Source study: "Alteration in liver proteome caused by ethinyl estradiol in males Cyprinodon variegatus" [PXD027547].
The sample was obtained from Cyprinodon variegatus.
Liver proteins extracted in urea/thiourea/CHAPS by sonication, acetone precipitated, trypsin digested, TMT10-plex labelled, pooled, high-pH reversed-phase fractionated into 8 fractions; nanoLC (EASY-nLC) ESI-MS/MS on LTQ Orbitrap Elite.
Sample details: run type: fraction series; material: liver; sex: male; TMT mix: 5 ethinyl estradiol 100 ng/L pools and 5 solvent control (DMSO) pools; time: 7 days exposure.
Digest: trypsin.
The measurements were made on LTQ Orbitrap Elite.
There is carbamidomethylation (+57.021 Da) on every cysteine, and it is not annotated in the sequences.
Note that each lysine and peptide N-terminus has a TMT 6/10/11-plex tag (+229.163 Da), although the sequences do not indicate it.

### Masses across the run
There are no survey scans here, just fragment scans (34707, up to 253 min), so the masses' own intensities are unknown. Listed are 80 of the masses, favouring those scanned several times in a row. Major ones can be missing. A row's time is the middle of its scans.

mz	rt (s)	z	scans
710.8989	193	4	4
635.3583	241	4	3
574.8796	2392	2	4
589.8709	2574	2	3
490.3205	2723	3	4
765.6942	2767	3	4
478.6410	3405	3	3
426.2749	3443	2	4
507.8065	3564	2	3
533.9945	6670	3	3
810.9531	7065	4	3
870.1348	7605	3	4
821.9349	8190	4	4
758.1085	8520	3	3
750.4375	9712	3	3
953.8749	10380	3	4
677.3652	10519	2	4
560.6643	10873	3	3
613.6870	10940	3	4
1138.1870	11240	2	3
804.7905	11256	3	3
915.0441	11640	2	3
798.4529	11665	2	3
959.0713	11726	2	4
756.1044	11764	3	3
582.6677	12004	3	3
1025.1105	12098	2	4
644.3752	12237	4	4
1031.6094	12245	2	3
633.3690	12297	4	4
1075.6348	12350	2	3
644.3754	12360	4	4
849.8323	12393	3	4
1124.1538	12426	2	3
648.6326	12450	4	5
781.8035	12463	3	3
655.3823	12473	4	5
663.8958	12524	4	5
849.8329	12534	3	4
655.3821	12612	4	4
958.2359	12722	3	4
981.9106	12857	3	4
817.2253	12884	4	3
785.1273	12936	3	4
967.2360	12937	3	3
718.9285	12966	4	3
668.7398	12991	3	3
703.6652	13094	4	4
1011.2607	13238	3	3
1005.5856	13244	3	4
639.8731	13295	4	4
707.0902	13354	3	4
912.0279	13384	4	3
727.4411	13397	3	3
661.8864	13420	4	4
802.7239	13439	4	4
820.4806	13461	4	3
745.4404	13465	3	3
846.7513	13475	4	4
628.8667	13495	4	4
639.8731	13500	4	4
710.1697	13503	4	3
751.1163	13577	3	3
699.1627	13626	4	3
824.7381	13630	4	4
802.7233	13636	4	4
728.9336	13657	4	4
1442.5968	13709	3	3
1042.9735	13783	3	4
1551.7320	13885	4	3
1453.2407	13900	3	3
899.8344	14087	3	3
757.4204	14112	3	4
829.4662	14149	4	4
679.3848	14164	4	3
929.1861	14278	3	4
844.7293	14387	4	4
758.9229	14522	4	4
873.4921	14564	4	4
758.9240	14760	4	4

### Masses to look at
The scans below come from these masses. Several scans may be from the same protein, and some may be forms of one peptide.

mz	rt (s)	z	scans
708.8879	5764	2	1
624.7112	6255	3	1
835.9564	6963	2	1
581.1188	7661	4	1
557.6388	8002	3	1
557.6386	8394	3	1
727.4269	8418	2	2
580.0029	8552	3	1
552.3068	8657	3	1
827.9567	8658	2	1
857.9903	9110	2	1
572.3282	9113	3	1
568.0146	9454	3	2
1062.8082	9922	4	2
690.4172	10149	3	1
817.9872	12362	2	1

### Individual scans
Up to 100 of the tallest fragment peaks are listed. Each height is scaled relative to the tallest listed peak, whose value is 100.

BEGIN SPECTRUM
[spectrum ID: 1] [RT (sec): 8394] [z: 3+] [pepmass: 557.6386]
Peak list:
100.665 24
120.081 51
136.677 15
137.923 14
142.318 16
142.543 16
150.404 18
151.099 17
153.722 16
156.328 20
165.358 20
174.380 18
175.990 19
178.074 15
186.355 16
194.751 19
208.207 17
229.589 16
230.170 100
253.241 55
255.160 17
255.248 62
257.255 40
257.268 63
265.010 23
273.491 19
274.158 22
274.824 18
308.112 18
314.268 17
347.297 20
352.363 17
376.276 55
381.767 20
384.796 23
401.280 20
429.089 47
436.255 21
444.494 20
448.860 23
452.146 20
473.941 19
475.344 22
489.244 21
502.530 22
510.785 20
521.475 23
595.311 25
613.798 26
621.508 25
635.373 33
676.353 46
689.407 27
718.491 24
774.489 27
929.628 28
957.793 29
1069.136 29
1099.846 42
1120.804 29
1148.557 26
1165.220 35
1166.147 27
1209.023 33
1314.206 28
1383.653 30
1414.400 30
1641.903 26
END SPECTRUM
Assigned peaks: intact tag = 230.170, y1 = 376.276, immonium F = 120.081, b4 = 676.353, y3 = 635.373, y2 = 475.344
Top candidate: GLM(+15.99)EAFAACVK, probability 0.90
Source protein: Si:dkey-16p21.8 (A0A3Q2DLT2)

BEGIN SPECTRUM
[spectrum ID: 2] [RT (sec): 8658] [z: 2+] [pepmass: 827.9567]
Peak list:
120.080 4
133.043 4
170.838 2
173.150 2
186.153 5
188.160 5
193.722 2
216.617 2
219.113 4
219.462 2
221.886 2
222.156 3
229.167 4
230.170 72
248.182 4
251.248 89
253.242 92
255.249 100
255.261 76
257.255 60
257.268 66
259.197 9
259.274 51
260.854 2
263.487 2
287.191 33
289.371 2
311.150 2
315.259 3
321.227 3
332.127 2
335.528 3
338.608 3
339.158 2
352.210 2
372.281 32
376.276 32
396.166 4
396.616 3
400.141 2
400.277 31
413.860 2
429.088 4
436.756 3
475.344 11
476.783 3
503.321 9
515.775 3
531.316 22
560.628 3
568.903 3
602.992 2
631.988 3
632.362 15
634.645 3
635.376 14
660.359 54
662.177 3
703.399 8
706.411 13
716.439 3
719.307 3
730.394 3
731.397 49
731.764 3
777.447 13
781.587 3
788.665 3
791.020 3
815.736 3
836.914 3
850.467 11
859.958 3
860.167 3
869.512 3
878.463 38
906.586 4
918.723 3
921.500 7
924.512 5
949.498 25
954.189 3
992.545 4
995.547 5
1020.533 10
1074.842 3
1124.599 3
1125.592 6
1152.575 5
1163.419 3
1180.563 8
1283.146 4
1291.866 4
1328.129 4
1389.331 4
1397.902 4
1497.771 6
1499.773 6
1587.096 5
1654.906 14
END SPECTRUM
Against scan 1, the neutral mass is about 16.00 Da lighter. The peaks in common include scan 1's y1, y2 and y3. Shifted by that mass: scan 1's b4 to 660.359.
Assigned peaks: intact tag = 230.170, b4 = 660.359, b5 = 731.397, b6 = 878.463, b1 = 287.191, a2 = 372.281, y1 = 376.276, b2 = 400.277, b7 = 949.498, b3 = 531.316, a4 = 632.362, prec = 1654.906, y3 = 635.376, y5 = 777.447, y4 = 706.411, y2 = 475.344, a6 = 850.467, b8 = 1020.533, a3 = 503.321, a1 = 259.197, b9 = 1180.563, a5 = 703.399, a7 = 921.500, y6 = 924.512, y7 = 995.547, a9 = 1152.575, immonium F = 120.080, a8 = 992.545, immonium C(cam) = 133.043, y8 = 1124.599, int. MEA = 332.127
Top candidate: GLMEAFAACVK, probability 0.99
Source protein: Si:dkey-16p21.8 (A0A3Q2DLT2)

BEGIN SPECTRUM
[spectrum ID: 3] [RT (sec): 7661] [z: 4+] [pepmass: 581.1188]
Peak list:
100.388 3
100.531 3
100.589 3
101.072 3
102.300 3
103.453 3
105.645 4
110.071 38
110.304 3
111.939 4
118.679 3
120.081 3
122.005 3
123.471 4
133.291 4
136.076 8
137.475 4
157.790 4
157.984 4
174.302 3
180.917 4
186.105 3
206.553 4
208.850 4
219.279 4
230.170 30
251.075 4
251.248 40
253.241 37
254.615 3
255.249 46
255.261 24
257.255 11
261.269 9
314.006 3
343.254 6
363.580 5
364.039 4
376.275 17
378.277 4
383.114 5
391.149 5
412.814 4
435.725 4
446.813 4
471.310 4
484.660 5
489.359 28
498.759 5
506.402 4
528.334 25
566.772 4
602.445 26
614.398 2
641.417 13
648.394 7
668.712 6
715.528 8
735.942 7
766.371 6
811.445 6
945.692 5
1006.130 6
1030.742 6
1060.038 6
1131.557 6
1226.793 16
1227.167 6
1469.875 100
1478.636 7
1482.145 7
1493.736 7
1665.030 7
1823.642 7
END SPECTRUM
Assigned peaks: b9 = 1469.875, immonium H = 110.071, intact tag = 230.170, y2 = 489.359, y3 = 602.445, b3 = 528.334, y1 = 376.275, b7 = 1226.793, b4 = 641.417, y4 = 715.528, b1 = 343.254, b2 = 471.310, immonium Q = 101.072
Top candidate: IQGLIDKQDHLLLK, probability 0.99
Source protein: Fibrinogen alpha chain-like (A0A3Q2DFV0)

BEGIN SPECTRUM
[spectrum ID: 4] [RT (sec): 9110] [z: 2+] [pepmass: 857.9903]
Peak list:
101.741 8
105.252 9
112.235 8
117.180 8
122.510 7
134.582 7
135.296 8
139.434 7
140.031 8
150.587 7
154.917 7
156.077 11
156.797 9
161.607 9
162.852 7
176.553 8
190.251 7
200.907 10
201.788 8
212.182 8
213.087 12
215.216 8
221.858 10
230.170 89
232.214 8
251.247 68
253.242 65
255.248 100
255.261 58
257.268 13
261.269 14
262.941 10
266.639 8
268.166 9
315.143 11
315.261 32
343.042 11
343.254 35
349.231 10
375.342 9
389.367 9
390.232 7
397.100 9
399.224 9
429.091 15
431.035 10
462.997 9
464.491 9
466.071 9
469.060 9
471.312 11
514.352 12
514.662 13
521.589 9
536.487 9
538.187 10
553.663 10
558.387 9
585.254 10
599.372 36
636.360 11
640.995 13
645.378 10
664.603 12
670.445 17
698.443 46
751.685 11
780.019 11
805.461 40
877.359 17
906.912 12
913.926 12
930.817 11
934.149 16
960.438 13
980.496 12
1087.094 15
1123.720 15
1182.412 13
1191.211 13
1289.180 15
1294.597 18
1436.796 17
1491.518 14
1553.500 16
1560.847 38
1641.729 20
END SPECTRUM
Assigned peaks: intact tag = 230.170, b5 = 698.443, y7 = 805.461, b4 = 599.372, b1 = 343.254, a1 = 315.261, a5 = 670.445, a3 = 514.352, b2 = 471.312
Top candidate: LQAGVPDTIATLMR, probability 0.90
Source protein: Phospholipid-transporting ATPase (A0A3Q2GEP9)

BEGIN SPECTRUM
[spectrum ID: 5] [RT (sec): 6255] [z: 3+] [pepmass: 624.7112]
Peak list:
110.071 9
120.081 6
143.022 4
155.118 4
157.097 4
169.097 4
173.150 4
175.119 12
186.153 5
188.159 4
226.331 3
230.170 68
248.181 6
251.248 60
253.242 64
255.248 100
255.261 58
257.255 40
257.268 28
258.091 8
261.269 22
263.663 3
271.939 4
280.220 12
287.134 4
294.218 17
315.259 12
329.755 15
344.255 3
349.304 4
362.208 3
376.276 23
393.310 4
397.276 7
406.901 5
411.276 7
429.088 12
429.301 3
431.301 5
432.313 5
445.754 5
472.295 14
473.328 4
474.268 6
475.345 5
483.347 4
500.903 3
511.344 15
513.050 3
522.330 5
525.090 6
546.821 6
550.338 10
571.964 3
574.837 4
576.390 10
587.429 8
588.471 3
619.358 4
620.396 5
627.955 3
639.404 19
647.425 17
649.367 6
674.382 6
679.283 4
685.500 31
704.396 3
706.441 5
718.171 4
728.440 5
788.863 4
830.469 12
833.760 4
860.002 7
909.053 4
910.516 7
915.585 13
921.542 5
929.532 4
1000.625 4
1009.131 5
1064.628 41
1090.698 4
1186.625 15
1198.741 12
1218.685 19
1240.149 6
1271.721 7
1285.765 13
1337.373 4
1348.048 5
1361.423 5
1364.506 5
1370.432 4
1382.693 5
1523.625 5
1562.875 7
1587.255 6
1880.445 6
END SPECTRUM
Assigned peaks: intact tag = 230.170, b1^2 = 294.218, y11 = 1186.625, b4^2 = 472.295, b8 = 1285.765, y8 = 830.469, y1 = 175.119, b7 = 1198.741, b6^2 = 550.338, b1 = 587.429, y6 = 674.382, y4 = 474.268, b10^2 = 728.440, y9 = 929.532, y2-17 = 287.134
Top candidate: KVPCVGVSIGIER, probability 0.90
Source protein: histidine--tRNA ligase (A0A3Q2FD88)

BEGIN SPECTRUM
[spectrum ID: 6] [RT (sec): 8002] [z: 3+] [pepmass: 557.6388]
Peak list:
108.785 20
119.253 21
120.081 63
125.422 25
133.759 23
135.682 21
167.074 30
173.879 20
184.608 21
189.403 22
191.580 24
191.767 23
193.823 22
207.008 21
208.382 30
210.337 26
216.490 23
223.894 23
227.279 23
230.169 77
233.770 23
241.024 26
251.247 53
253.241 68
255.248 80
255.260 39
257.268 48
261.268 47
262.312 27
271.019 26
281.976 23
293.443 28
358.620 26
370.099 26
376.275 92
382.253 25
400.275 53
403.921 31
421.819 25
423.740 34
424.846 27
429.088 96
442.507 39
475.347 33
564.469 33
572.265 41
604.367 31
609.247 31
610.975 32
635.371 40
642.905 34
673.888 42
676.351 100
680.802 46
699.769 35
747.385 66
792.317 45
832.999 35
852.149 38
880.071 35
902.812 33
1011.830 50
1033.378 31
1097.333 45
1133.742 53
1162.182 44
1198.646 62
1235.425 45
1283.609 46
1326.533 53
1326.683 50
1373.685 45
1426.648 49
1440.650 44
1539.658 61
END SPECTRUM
Same precursor as scan 1, but 7 min earlier. The peaks in common include that scan's b4, y1, y2 and y3.
Assigned peaks: b4 = 676.351, y1 = 376.275, intact tag = 230.169, b5 = 747.385, immonium F = 120.081, b2 = 400.275, y3 = 635.371, y2 = 475.347
Top candidate: GLM(+15.99)EAFAACVK, probability 0.99
Source protein: Si:dkey-16p21.8 (A0A3Q2DLT2)

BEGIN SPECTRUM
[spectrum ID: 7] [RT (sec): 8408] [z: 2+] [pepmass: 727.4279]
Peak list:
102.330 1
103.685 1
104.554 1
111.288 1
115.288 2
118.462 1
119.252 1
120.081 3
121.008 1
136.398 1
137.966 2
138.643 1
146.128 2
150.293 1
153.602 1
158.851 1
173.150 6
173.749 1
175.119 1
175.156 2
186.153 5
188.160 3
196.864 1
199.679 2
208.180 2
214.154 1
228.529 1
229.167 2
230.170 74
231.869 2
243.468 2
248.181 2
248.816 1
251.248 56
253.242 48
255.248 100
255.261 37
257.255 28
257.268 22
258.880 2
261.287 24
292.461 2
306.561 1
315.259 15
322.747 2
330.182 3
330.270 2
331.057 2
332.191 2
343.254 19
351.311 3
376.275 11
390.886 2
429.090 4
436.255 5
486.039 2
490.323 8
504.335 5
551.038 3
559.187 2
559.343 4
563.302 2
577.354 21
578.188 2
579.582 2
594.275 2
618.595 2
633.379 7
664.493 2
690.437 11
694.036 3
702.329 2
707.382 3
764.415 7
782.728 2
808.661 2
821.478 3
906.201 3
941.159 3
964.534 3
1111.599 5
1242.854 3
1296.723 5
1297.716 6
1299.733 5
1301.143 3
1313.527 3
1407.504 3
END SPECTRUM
Assigned peaks: intact tag = 230.170, b3 = 577.354, b1 = 343.254, a1 = 315.259, b4 = 690.437, y1 = 376.275, b2 = 490.323, y3 = 633.379, y4 = 764.415, y2 = 504.335, y7 = 1111.599, b3-18 = 559.343, immonium F = 120.081, b5 = 821.478, y6 = 964.534
Top candidate: IFSIMEQK, probability 0.99
Source protein: histidine--tRNA ligase (A0A3Q2FD88)

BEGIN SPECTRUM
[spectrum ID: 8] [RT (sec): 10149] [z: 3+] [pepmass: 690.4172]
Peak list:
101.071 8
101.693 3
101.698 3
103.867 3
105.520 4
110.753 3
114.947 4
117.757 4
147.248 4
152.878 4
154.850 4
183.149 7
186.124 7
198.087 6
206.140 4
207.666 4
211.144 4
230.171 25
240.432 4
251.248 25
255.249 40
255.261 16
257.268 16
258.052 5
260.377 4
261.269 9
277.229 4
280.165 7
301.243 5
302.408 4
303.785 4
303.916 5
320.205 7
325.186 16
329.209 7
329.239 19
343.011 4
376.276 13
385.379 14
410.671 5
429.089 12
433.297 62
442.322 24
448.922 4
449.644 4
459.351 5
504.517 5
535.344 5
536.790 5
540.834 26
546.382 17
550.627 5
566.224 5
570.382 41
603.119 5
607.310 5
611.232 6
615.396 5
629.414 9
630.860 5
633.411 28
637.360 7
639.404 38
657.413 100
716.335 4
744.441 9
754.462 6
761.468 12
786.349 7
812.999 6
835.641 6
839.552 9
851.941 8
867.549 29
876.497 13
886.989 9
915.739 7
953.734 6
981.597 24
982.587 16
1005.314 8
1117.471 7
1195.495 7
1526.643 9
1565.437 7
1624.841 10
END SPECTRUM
Assigned peaks: b4 = 657.413, y2 = 433.297, b3 = 570.382, b4-18 = 639.404, b6 = 867.549, y4 = 633.411, intact tag = 230.171, b2 = 442.322, b7 = 981.597, b1 = 329.239, y3 = 546.382, int. PLN = 325.186, y6 = 876.497, y1 = 376.276, y5 = 761.468, y5-17 = 744.441, a4 = 629.414, a6 = 839.552, immonium Q = 101.071, int. PL-28 = 183.149, b5 = 754.462, y4-18 = 615.396, a1 = 301.243, int. PL = 211.144
Top candidate: VLQSPLNVLDQSLGK, probability 0.99
Source protein: Methionine--tRNA ligase, cytoplasmic (A0A3Q2GFU8)

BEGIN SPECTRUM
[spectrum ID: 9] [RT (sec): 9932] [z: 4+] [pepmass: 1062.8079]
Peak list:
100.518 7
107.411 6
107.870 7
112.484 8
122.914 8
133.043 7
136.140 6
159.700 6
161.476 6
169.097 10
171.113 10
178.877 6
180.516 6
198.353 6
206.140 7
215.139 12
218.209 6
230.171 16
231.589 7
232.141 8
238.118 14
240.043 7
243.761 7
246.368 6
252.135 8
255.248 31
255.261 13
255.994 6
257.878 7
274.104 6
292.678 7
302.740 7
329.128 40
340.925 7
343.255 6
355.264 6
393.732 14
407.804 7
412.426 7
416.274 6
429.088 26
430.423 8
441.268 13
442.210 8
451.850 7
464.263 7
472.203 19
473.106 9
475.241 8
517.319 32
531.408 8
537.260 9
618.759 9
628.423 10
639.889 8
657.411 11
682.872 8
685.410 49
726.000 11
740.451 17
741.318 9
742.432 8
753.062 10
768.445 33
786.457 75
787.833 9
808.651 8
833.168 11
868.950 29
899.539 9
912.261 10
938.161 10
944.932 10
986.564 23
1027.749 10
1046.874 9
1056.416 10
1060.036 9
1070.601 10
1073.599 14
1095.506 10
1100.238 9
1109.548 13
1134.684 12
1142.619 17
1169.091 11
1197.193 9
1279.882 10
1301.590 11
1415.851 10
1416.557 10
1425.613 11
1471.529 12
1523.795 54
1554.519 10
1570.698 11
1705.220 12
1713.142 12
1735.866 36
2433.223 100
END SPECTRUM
Assigned peaks: y20 = 2433.223, b6 = 786.457, y11 = 1523.795, b5 = 685.410, int. PAC = 329.128, y13 = 1735.866, b6-18 = 768.445, b3 = 517.319, b8 = 986.564, int. PTSGE = 472.203, b10-18 = 1142.619, intact tag = 230.171, b9 = 1073.599, a5 = 657.411, y9 = 1095.506, b7 = 899.539, y4 = 475.241, int. PACL = 442.210, y2 = 232.141, immonium C(cam) = 133.043, b1 = 343.255, int. SGE = 274.104
Top candidate: LSSPATLSSSITPACLPTSGEILPDKAPCYVTGWGR, probability 0.90
Source protein: pancreatic elastase II (A0A3Q2DT34)

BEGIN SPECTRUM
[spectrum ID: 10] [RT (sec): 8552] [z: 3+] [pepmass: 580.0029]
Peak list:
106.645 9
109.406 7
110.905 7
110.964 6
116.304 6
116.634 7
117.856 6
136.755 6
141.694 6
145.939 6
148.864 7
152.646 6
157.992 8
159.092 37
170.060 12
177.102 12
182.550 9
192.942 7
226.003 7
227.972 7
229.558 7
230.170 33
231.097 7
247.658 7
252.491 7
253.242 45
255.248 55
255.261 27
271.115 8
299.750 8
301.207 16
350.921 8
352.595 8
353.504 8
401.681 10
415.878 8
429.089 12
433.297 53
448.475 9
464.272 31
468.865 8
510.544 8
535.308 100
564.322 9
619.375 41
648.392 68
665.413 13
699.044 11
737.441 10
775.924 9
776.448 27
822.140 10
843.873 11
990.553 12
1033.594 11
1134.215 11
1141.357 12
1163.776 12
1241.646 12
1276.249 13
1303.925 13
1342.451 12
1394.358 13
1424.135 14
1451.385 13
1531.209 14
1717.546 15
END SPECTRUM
Assigned peaks: b3 = 535.308, b4 = 648.392, y2 = 433.297, y3 = 619.375, immonium W = 159.092, intact tag = 230.170, b2 = 464.272, b5 = 776.448, b1 = 301.207
Top candidate: AYALQLTEWGK, probability 0.99
Source protein: Protein kinase C and casein kinase substrate in neurons 2 (A0A3Q2GI56)

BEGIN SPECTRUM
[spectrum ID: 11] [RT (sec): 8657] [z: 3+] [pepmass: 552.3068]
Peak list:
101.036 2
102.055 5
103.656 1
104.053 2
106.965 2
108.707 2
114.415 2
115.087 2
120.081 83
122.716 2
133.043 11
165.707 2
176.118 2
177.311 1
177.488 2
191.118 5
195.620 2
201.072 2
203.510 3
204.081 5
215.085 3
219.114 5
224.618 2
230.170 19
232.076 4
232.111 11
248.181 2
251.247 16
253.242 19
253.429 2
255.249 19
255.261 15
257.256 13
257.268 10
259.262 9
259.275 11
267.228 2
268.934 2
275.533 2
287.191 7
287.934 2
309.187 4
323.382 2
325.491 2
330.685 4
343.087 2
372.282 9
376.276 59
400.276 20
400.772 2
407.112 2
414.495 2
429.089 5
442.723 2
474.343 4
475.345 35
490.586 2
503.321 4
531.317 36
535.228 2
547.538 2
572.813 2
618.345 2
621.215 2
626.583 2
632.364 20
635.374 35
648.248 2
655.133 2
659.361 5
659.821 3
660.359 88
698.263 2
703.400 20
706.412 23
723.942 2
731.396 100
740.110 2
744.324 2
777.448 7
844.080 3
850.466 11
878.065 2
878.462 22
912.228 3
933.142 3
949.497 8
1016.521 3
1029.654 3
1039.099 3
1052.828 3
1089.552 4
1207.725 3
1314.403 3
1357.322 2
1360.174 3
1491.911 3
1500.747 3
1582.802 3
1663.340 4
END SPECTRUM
The same neutral mass as scan 2, in a different charge state and at about the same time. The peaks in common include that scan's b5, b6, b7, y1, y2, y3, y4 and y5.
Assigned peaks: b5 = 731.396, b4 = 660.359, immonium F = 120.081, y1 = 376.276, b3 = 531.317, y3 = 635.374, y2 = 475.345, y4 = 706.412, b6 = 878.462, b2 = 400.276, a4 = 632.364, a5 = 703.400, intact tag = 230.170, a6 = 850.466, immonium C(cam) = 133.043, a2 = 372.282, b7 = 949.497, b1 = 287.191, y5 = 777.448, int. AF = 219.114, immonium E = 102.055, int. AF-28 = 191.118, int. AC-28 = 204.081, int. AC = 232.076, a3 = 503.321, y3-17 = 618.345, immonium M = 104.053
Top candidate: GLMEAFAACVK, probability 0.99
Source protein: Si:dkey-16p21.8 (A0A3Q2DLT2)

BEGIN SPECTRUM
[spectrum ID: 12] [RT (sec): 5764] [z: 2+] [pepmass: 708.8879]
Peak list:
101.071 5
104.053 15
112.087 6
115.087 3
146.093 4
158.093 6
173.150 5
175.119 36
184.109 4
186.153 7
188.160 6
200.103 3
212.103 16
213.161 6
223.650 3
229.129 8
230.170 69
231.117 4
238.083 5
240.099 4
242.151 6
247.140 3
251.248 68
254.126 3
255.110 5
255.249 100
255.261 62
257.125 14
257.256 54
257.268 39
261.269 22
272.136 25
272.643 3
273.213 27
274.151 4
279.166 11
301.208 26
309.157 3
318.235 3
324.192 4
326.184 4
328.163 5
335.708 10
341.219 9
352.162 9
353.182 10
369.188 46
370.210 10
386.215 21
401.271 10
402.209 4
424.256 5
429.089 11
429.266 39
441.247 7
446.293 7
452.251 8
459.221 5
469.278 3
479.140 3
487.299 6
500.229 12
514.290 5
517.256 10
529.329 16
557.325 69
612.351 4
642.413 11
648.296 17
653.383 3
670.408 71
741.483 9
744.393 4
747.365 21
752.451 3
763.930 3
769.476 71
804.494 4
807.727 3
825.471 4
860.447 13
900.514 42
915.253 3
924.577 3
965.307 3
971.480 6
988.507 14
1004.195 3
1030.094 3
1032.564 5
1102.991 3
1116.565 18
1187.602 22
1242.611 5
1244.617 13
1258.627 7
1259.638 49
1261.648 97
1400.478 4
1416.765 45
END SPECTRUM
Assigned peaks: b4 = 670.408, b5 = 769.476, intact tag = 230.170, b3 = 557.325, y3-17 = 369.188, prec = 1416.765, b6 = 900.514, b2 = 429.266, y1 = 175.119, a1 = 273.213, b1 = 301.208, y2-17 = 272.136, y3 = 386.215, y6 = 747.365, y9 = 1116.565, y5 = 648.296, a3 = 529.329, immonium M = 104.053, y8 = 988.507, y7 = 860.447, y4-17 = 500.229, a4 = 642.413, a2 = 401.271, y4 = 517.256, int. QQL = 370.210, a5 = 741.483, int. QLV = 341.219, y8-17 = 971.480, y1-17 = 158.093, immonium R-17 = 112.087, immonium Q = 101.071, b5-17 = 752.451, int. QQLV = 469.278, b4-17 = 653.383
Top candidate: AQQLVMMPNR, probability 0.99
Source protein: G1 to S phase transition 1 (GSPT1, A0A3Q2C9P2)

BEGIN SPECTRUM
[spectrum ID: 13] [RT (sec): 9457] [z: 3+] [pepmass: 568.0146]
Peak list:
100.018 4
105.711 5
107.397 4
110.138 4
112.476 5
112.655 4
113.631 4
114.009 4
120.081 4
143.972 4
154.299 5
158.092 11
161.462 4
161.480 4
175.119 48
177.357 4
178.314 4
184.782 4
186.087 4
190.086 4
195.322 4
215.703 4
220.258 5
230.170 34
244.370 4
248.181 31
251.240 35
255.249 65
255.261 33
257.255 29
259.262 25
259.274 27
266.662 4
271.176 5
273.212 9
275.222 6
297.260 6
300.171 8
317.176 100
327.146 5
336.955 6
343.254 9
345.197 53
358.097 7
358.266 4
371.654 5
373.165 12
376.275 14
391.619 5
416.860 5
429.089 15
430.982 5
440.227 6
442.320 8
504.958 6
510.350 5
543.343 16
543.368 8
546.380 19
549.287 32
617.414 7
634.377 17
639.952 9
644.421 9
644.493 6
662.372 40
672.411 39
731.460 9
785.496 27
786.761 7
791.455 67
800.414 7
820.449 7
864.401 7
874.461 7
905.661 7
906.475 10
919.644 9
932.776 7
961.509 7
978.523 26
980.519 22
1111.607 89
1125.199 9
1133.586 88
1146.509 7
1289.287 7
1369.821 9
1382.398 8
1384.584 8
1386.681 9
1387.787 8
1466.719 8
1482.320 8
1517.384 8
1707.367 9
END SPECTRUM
Assigned peaks: b4 = 672.411, intact tag = 230.170, b5 = 785.496, y3 = 546.380, y1 = 376.275, b1 = 343.254, y5 = 731.460, a4 = 644.421, b3 = 543.368, b2 = 442.320, y4 = 617.414, y1-18 = 358.266
Top candidate: LVTELWNAGIK, probability 0.90
Source protein: histidine--tRNA ligase (A0A3Q2FD88)

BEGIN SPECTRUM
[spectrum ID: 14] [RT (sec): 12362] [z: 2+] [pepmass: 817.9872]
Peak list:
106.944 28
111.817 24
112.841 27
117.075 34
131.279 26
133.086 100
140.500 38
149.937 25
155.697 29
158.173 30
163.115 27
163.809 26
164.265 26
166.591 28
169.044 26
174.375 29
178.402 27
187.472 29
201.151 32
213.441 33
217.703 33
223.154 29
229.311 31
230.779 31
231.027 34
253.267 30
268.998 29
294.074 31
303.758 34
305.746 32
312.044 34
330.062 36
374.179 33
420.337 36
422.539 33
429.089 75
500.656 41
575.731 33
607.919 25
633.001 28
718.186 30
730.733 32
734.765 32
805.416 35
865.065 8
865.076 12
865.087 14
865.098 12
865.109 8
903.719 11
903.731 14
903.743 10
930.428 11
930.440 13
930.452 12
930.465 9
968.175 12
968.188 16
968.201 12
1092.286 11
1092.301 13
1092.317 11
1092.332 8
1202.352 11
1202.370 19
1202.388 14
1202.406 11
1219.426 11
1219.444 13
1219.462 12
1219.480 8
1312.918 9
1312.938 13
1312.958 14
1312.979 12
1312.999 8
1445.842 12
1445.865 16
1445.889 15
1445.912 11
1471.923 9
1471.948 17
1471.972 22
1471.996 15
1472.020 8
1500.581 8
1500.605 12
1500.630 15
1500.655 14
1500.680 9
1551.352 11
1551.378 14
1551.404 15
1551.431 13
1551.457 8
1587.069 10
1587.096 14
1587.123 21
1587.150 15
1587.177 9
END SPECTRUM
Assigned peaks: nothing assigned
Top candidate: unassigned

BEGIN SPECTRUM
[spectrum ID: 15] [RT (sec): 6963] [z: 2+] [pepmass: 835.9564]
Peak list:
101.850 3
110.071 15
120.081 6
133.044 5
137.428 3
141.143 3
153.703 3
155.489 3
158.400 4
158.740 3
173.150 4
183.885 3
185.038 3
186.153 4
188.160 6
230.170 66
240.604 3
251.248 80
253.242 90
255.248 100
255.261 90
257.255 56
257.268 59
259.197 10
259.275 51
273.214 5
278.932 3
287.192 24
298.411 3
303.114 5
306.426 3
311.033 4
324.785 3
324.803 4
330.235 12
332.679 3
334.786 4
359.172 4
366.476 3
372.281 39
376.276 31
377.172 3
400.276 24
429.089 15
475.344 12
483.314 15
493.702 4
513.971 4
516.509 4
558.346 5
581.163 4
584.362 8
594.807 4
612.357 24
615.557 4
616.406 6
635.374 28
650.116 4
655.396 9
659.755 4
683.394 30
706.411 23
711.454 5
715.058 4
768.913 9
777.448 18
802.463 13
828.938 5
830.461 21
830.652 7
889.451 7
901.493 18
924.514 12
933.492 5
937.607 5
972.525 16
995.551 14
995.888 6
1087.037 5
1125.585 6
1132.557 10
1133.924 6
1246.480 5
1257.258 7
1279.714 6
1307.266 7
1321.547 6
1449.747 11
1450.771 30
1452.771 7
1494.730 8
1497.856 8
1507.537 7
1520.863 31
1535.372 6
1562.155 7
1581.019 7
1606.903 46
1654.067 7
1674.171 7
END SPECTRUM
Same neutral mass as scan 6, in a different charge state, but 17 min earlier. Recurring here: scan 6's b2, y1, y2 and y3.
Assigned peaks: intact tag = 230.170, a2 = 372.281, y1 = 376.276, b5-64 = 683.394, y3 = 635.374, b4-64 = 612.357, b1 = 287.192, b2 = 400.276, y4 = 706.411, b6-64 = 830.461, b7-64 = 901.493, y5 = 777.448, b3-64 = 483.314, y7 = 995.551, y2 = 475.344, y6 = 924.514, a1 = 259.197, immonium F = 120.081, immonium C(cam) = 133.044
Top candidate: GLM(+15.99)EAFAACVK, probability 0.99
Source protein: Si:dkey-16p21.8 (A0A3Q2DLT2)

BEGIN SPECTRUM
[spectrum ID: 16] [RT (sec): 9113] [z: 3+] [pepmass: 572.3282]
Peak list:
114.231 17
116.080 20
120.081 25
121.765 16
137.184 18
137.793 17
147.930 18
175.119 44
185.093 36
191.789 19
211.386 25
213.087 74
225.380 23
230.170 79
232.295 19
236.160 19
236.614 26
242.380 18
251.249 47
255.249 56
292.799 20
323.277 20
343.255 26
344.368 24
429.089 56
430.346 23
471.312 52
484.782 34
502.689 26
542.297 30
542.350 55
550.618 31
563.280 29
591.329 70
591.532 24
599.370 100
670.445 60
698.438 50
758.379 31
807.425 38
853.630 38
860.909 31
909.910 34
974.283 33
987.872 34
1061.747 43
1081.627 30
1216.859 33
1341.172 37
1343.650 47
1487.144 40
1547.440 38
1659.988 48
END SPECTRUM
The same neutral mass as scan 4, in a different charge state and at about the same time. Shared peaks include that scan's b1, b2, b4 and b5.
Assigned peaks: b4 = 599.370, intact tag = 230.170, y5 = 591.329, a5 = 670.445, b3 = 542.350, b2 = 471.312, b5 = 698.438, y1 = 175.119, b1 = 343.255
Top candidate: LQAGVPDTIATLMR, probability 0.99
Source protein: Phospholipid-transporting ATPase (A0A3Q2GEP9)

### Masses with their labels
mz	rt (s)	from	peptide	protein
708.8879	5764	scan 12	AQQLVMMPNR	GSPT1
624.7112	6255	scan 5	KVPCVGVSIGIER	histidine--tRNA ligase (A0A3Q2FD88)
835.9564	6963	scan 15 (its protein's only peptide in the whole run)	GLM(+15.99)EAFAACVK	Si:dkey-16p21.8 (A0A3Q2DLT2) (rests on one peptide)
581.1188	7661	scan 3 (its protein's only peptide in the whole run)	IQGLIDKQDHLLLK	Fibrinogen alpha chain-like (A0A3Q2DFV0) (rests on one peptide)
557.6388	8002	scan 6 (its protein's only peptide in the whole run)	GLM(+15.99)EAFAACVK	Si:dkey-16p21.8 (A0A3Q2DLT2) (rests on one peptide)
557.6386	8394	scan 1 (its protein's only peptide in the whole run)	GLM(+15.99)EAFAACVK	Si:dkey-16p21.8 (A0A3Q2DLT2) (rests on one peptide)
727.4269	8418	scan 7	IFSIMEQK	histidine--tRNA ligase (A0A3Q2FD88)
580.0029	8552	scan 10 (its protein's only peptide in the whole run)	AYALQLTEWGK	Protein kinase C and casein kinase substrate in neurons 2 (A0A3Q2GI56) (rests on one peptide)
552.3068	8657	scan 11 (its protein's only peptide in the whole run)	GLMEAFAACVK	Si:dkey-16p21.8 (A0A3Q2DLT2) (rests on one peptide)
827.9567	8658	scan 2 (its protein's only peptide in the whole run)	GLMEAFAACVK	Si:dkey-16p21.8 (A0A3Q2DLT2) (rests on one peptide)
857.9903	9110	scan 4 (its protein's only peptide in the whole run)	LQAGVPDTIATLMR	Phospholipid-transporting ATPase (A0A3Q2GEP9) (rests on one peptide)
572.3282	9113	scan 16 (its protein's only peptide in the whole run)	LQAGVPDTIATLMR	Phospholipid-transporting ATPase (A0A3Q2GEP9) (rests on one peptide)
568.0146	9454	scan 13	LVTELWNAGIK	histidine--tRNA ligase (A0A3Q2FD88)
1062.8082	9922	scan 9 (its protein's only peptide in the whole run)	LSSPATLSSSITPACLPTSGEILPDKAPCYVTGWGR	pancreatic elastase II (A0A3Q2DT34) (rests on one peptide)
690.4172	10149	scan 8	VLQSPLNVLDQSLGK	Methionine--tRNA ligase, cytoplasmic (A0A3Q2GFU8)
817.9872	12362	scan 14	unknown	-

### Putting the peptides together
- Scans 5, 7 and 13: 3 peptides of histidine--tRNA ligase (A0A3Q2FD88). These scans cover residues 326-346 and 377-387 of its 455 residues.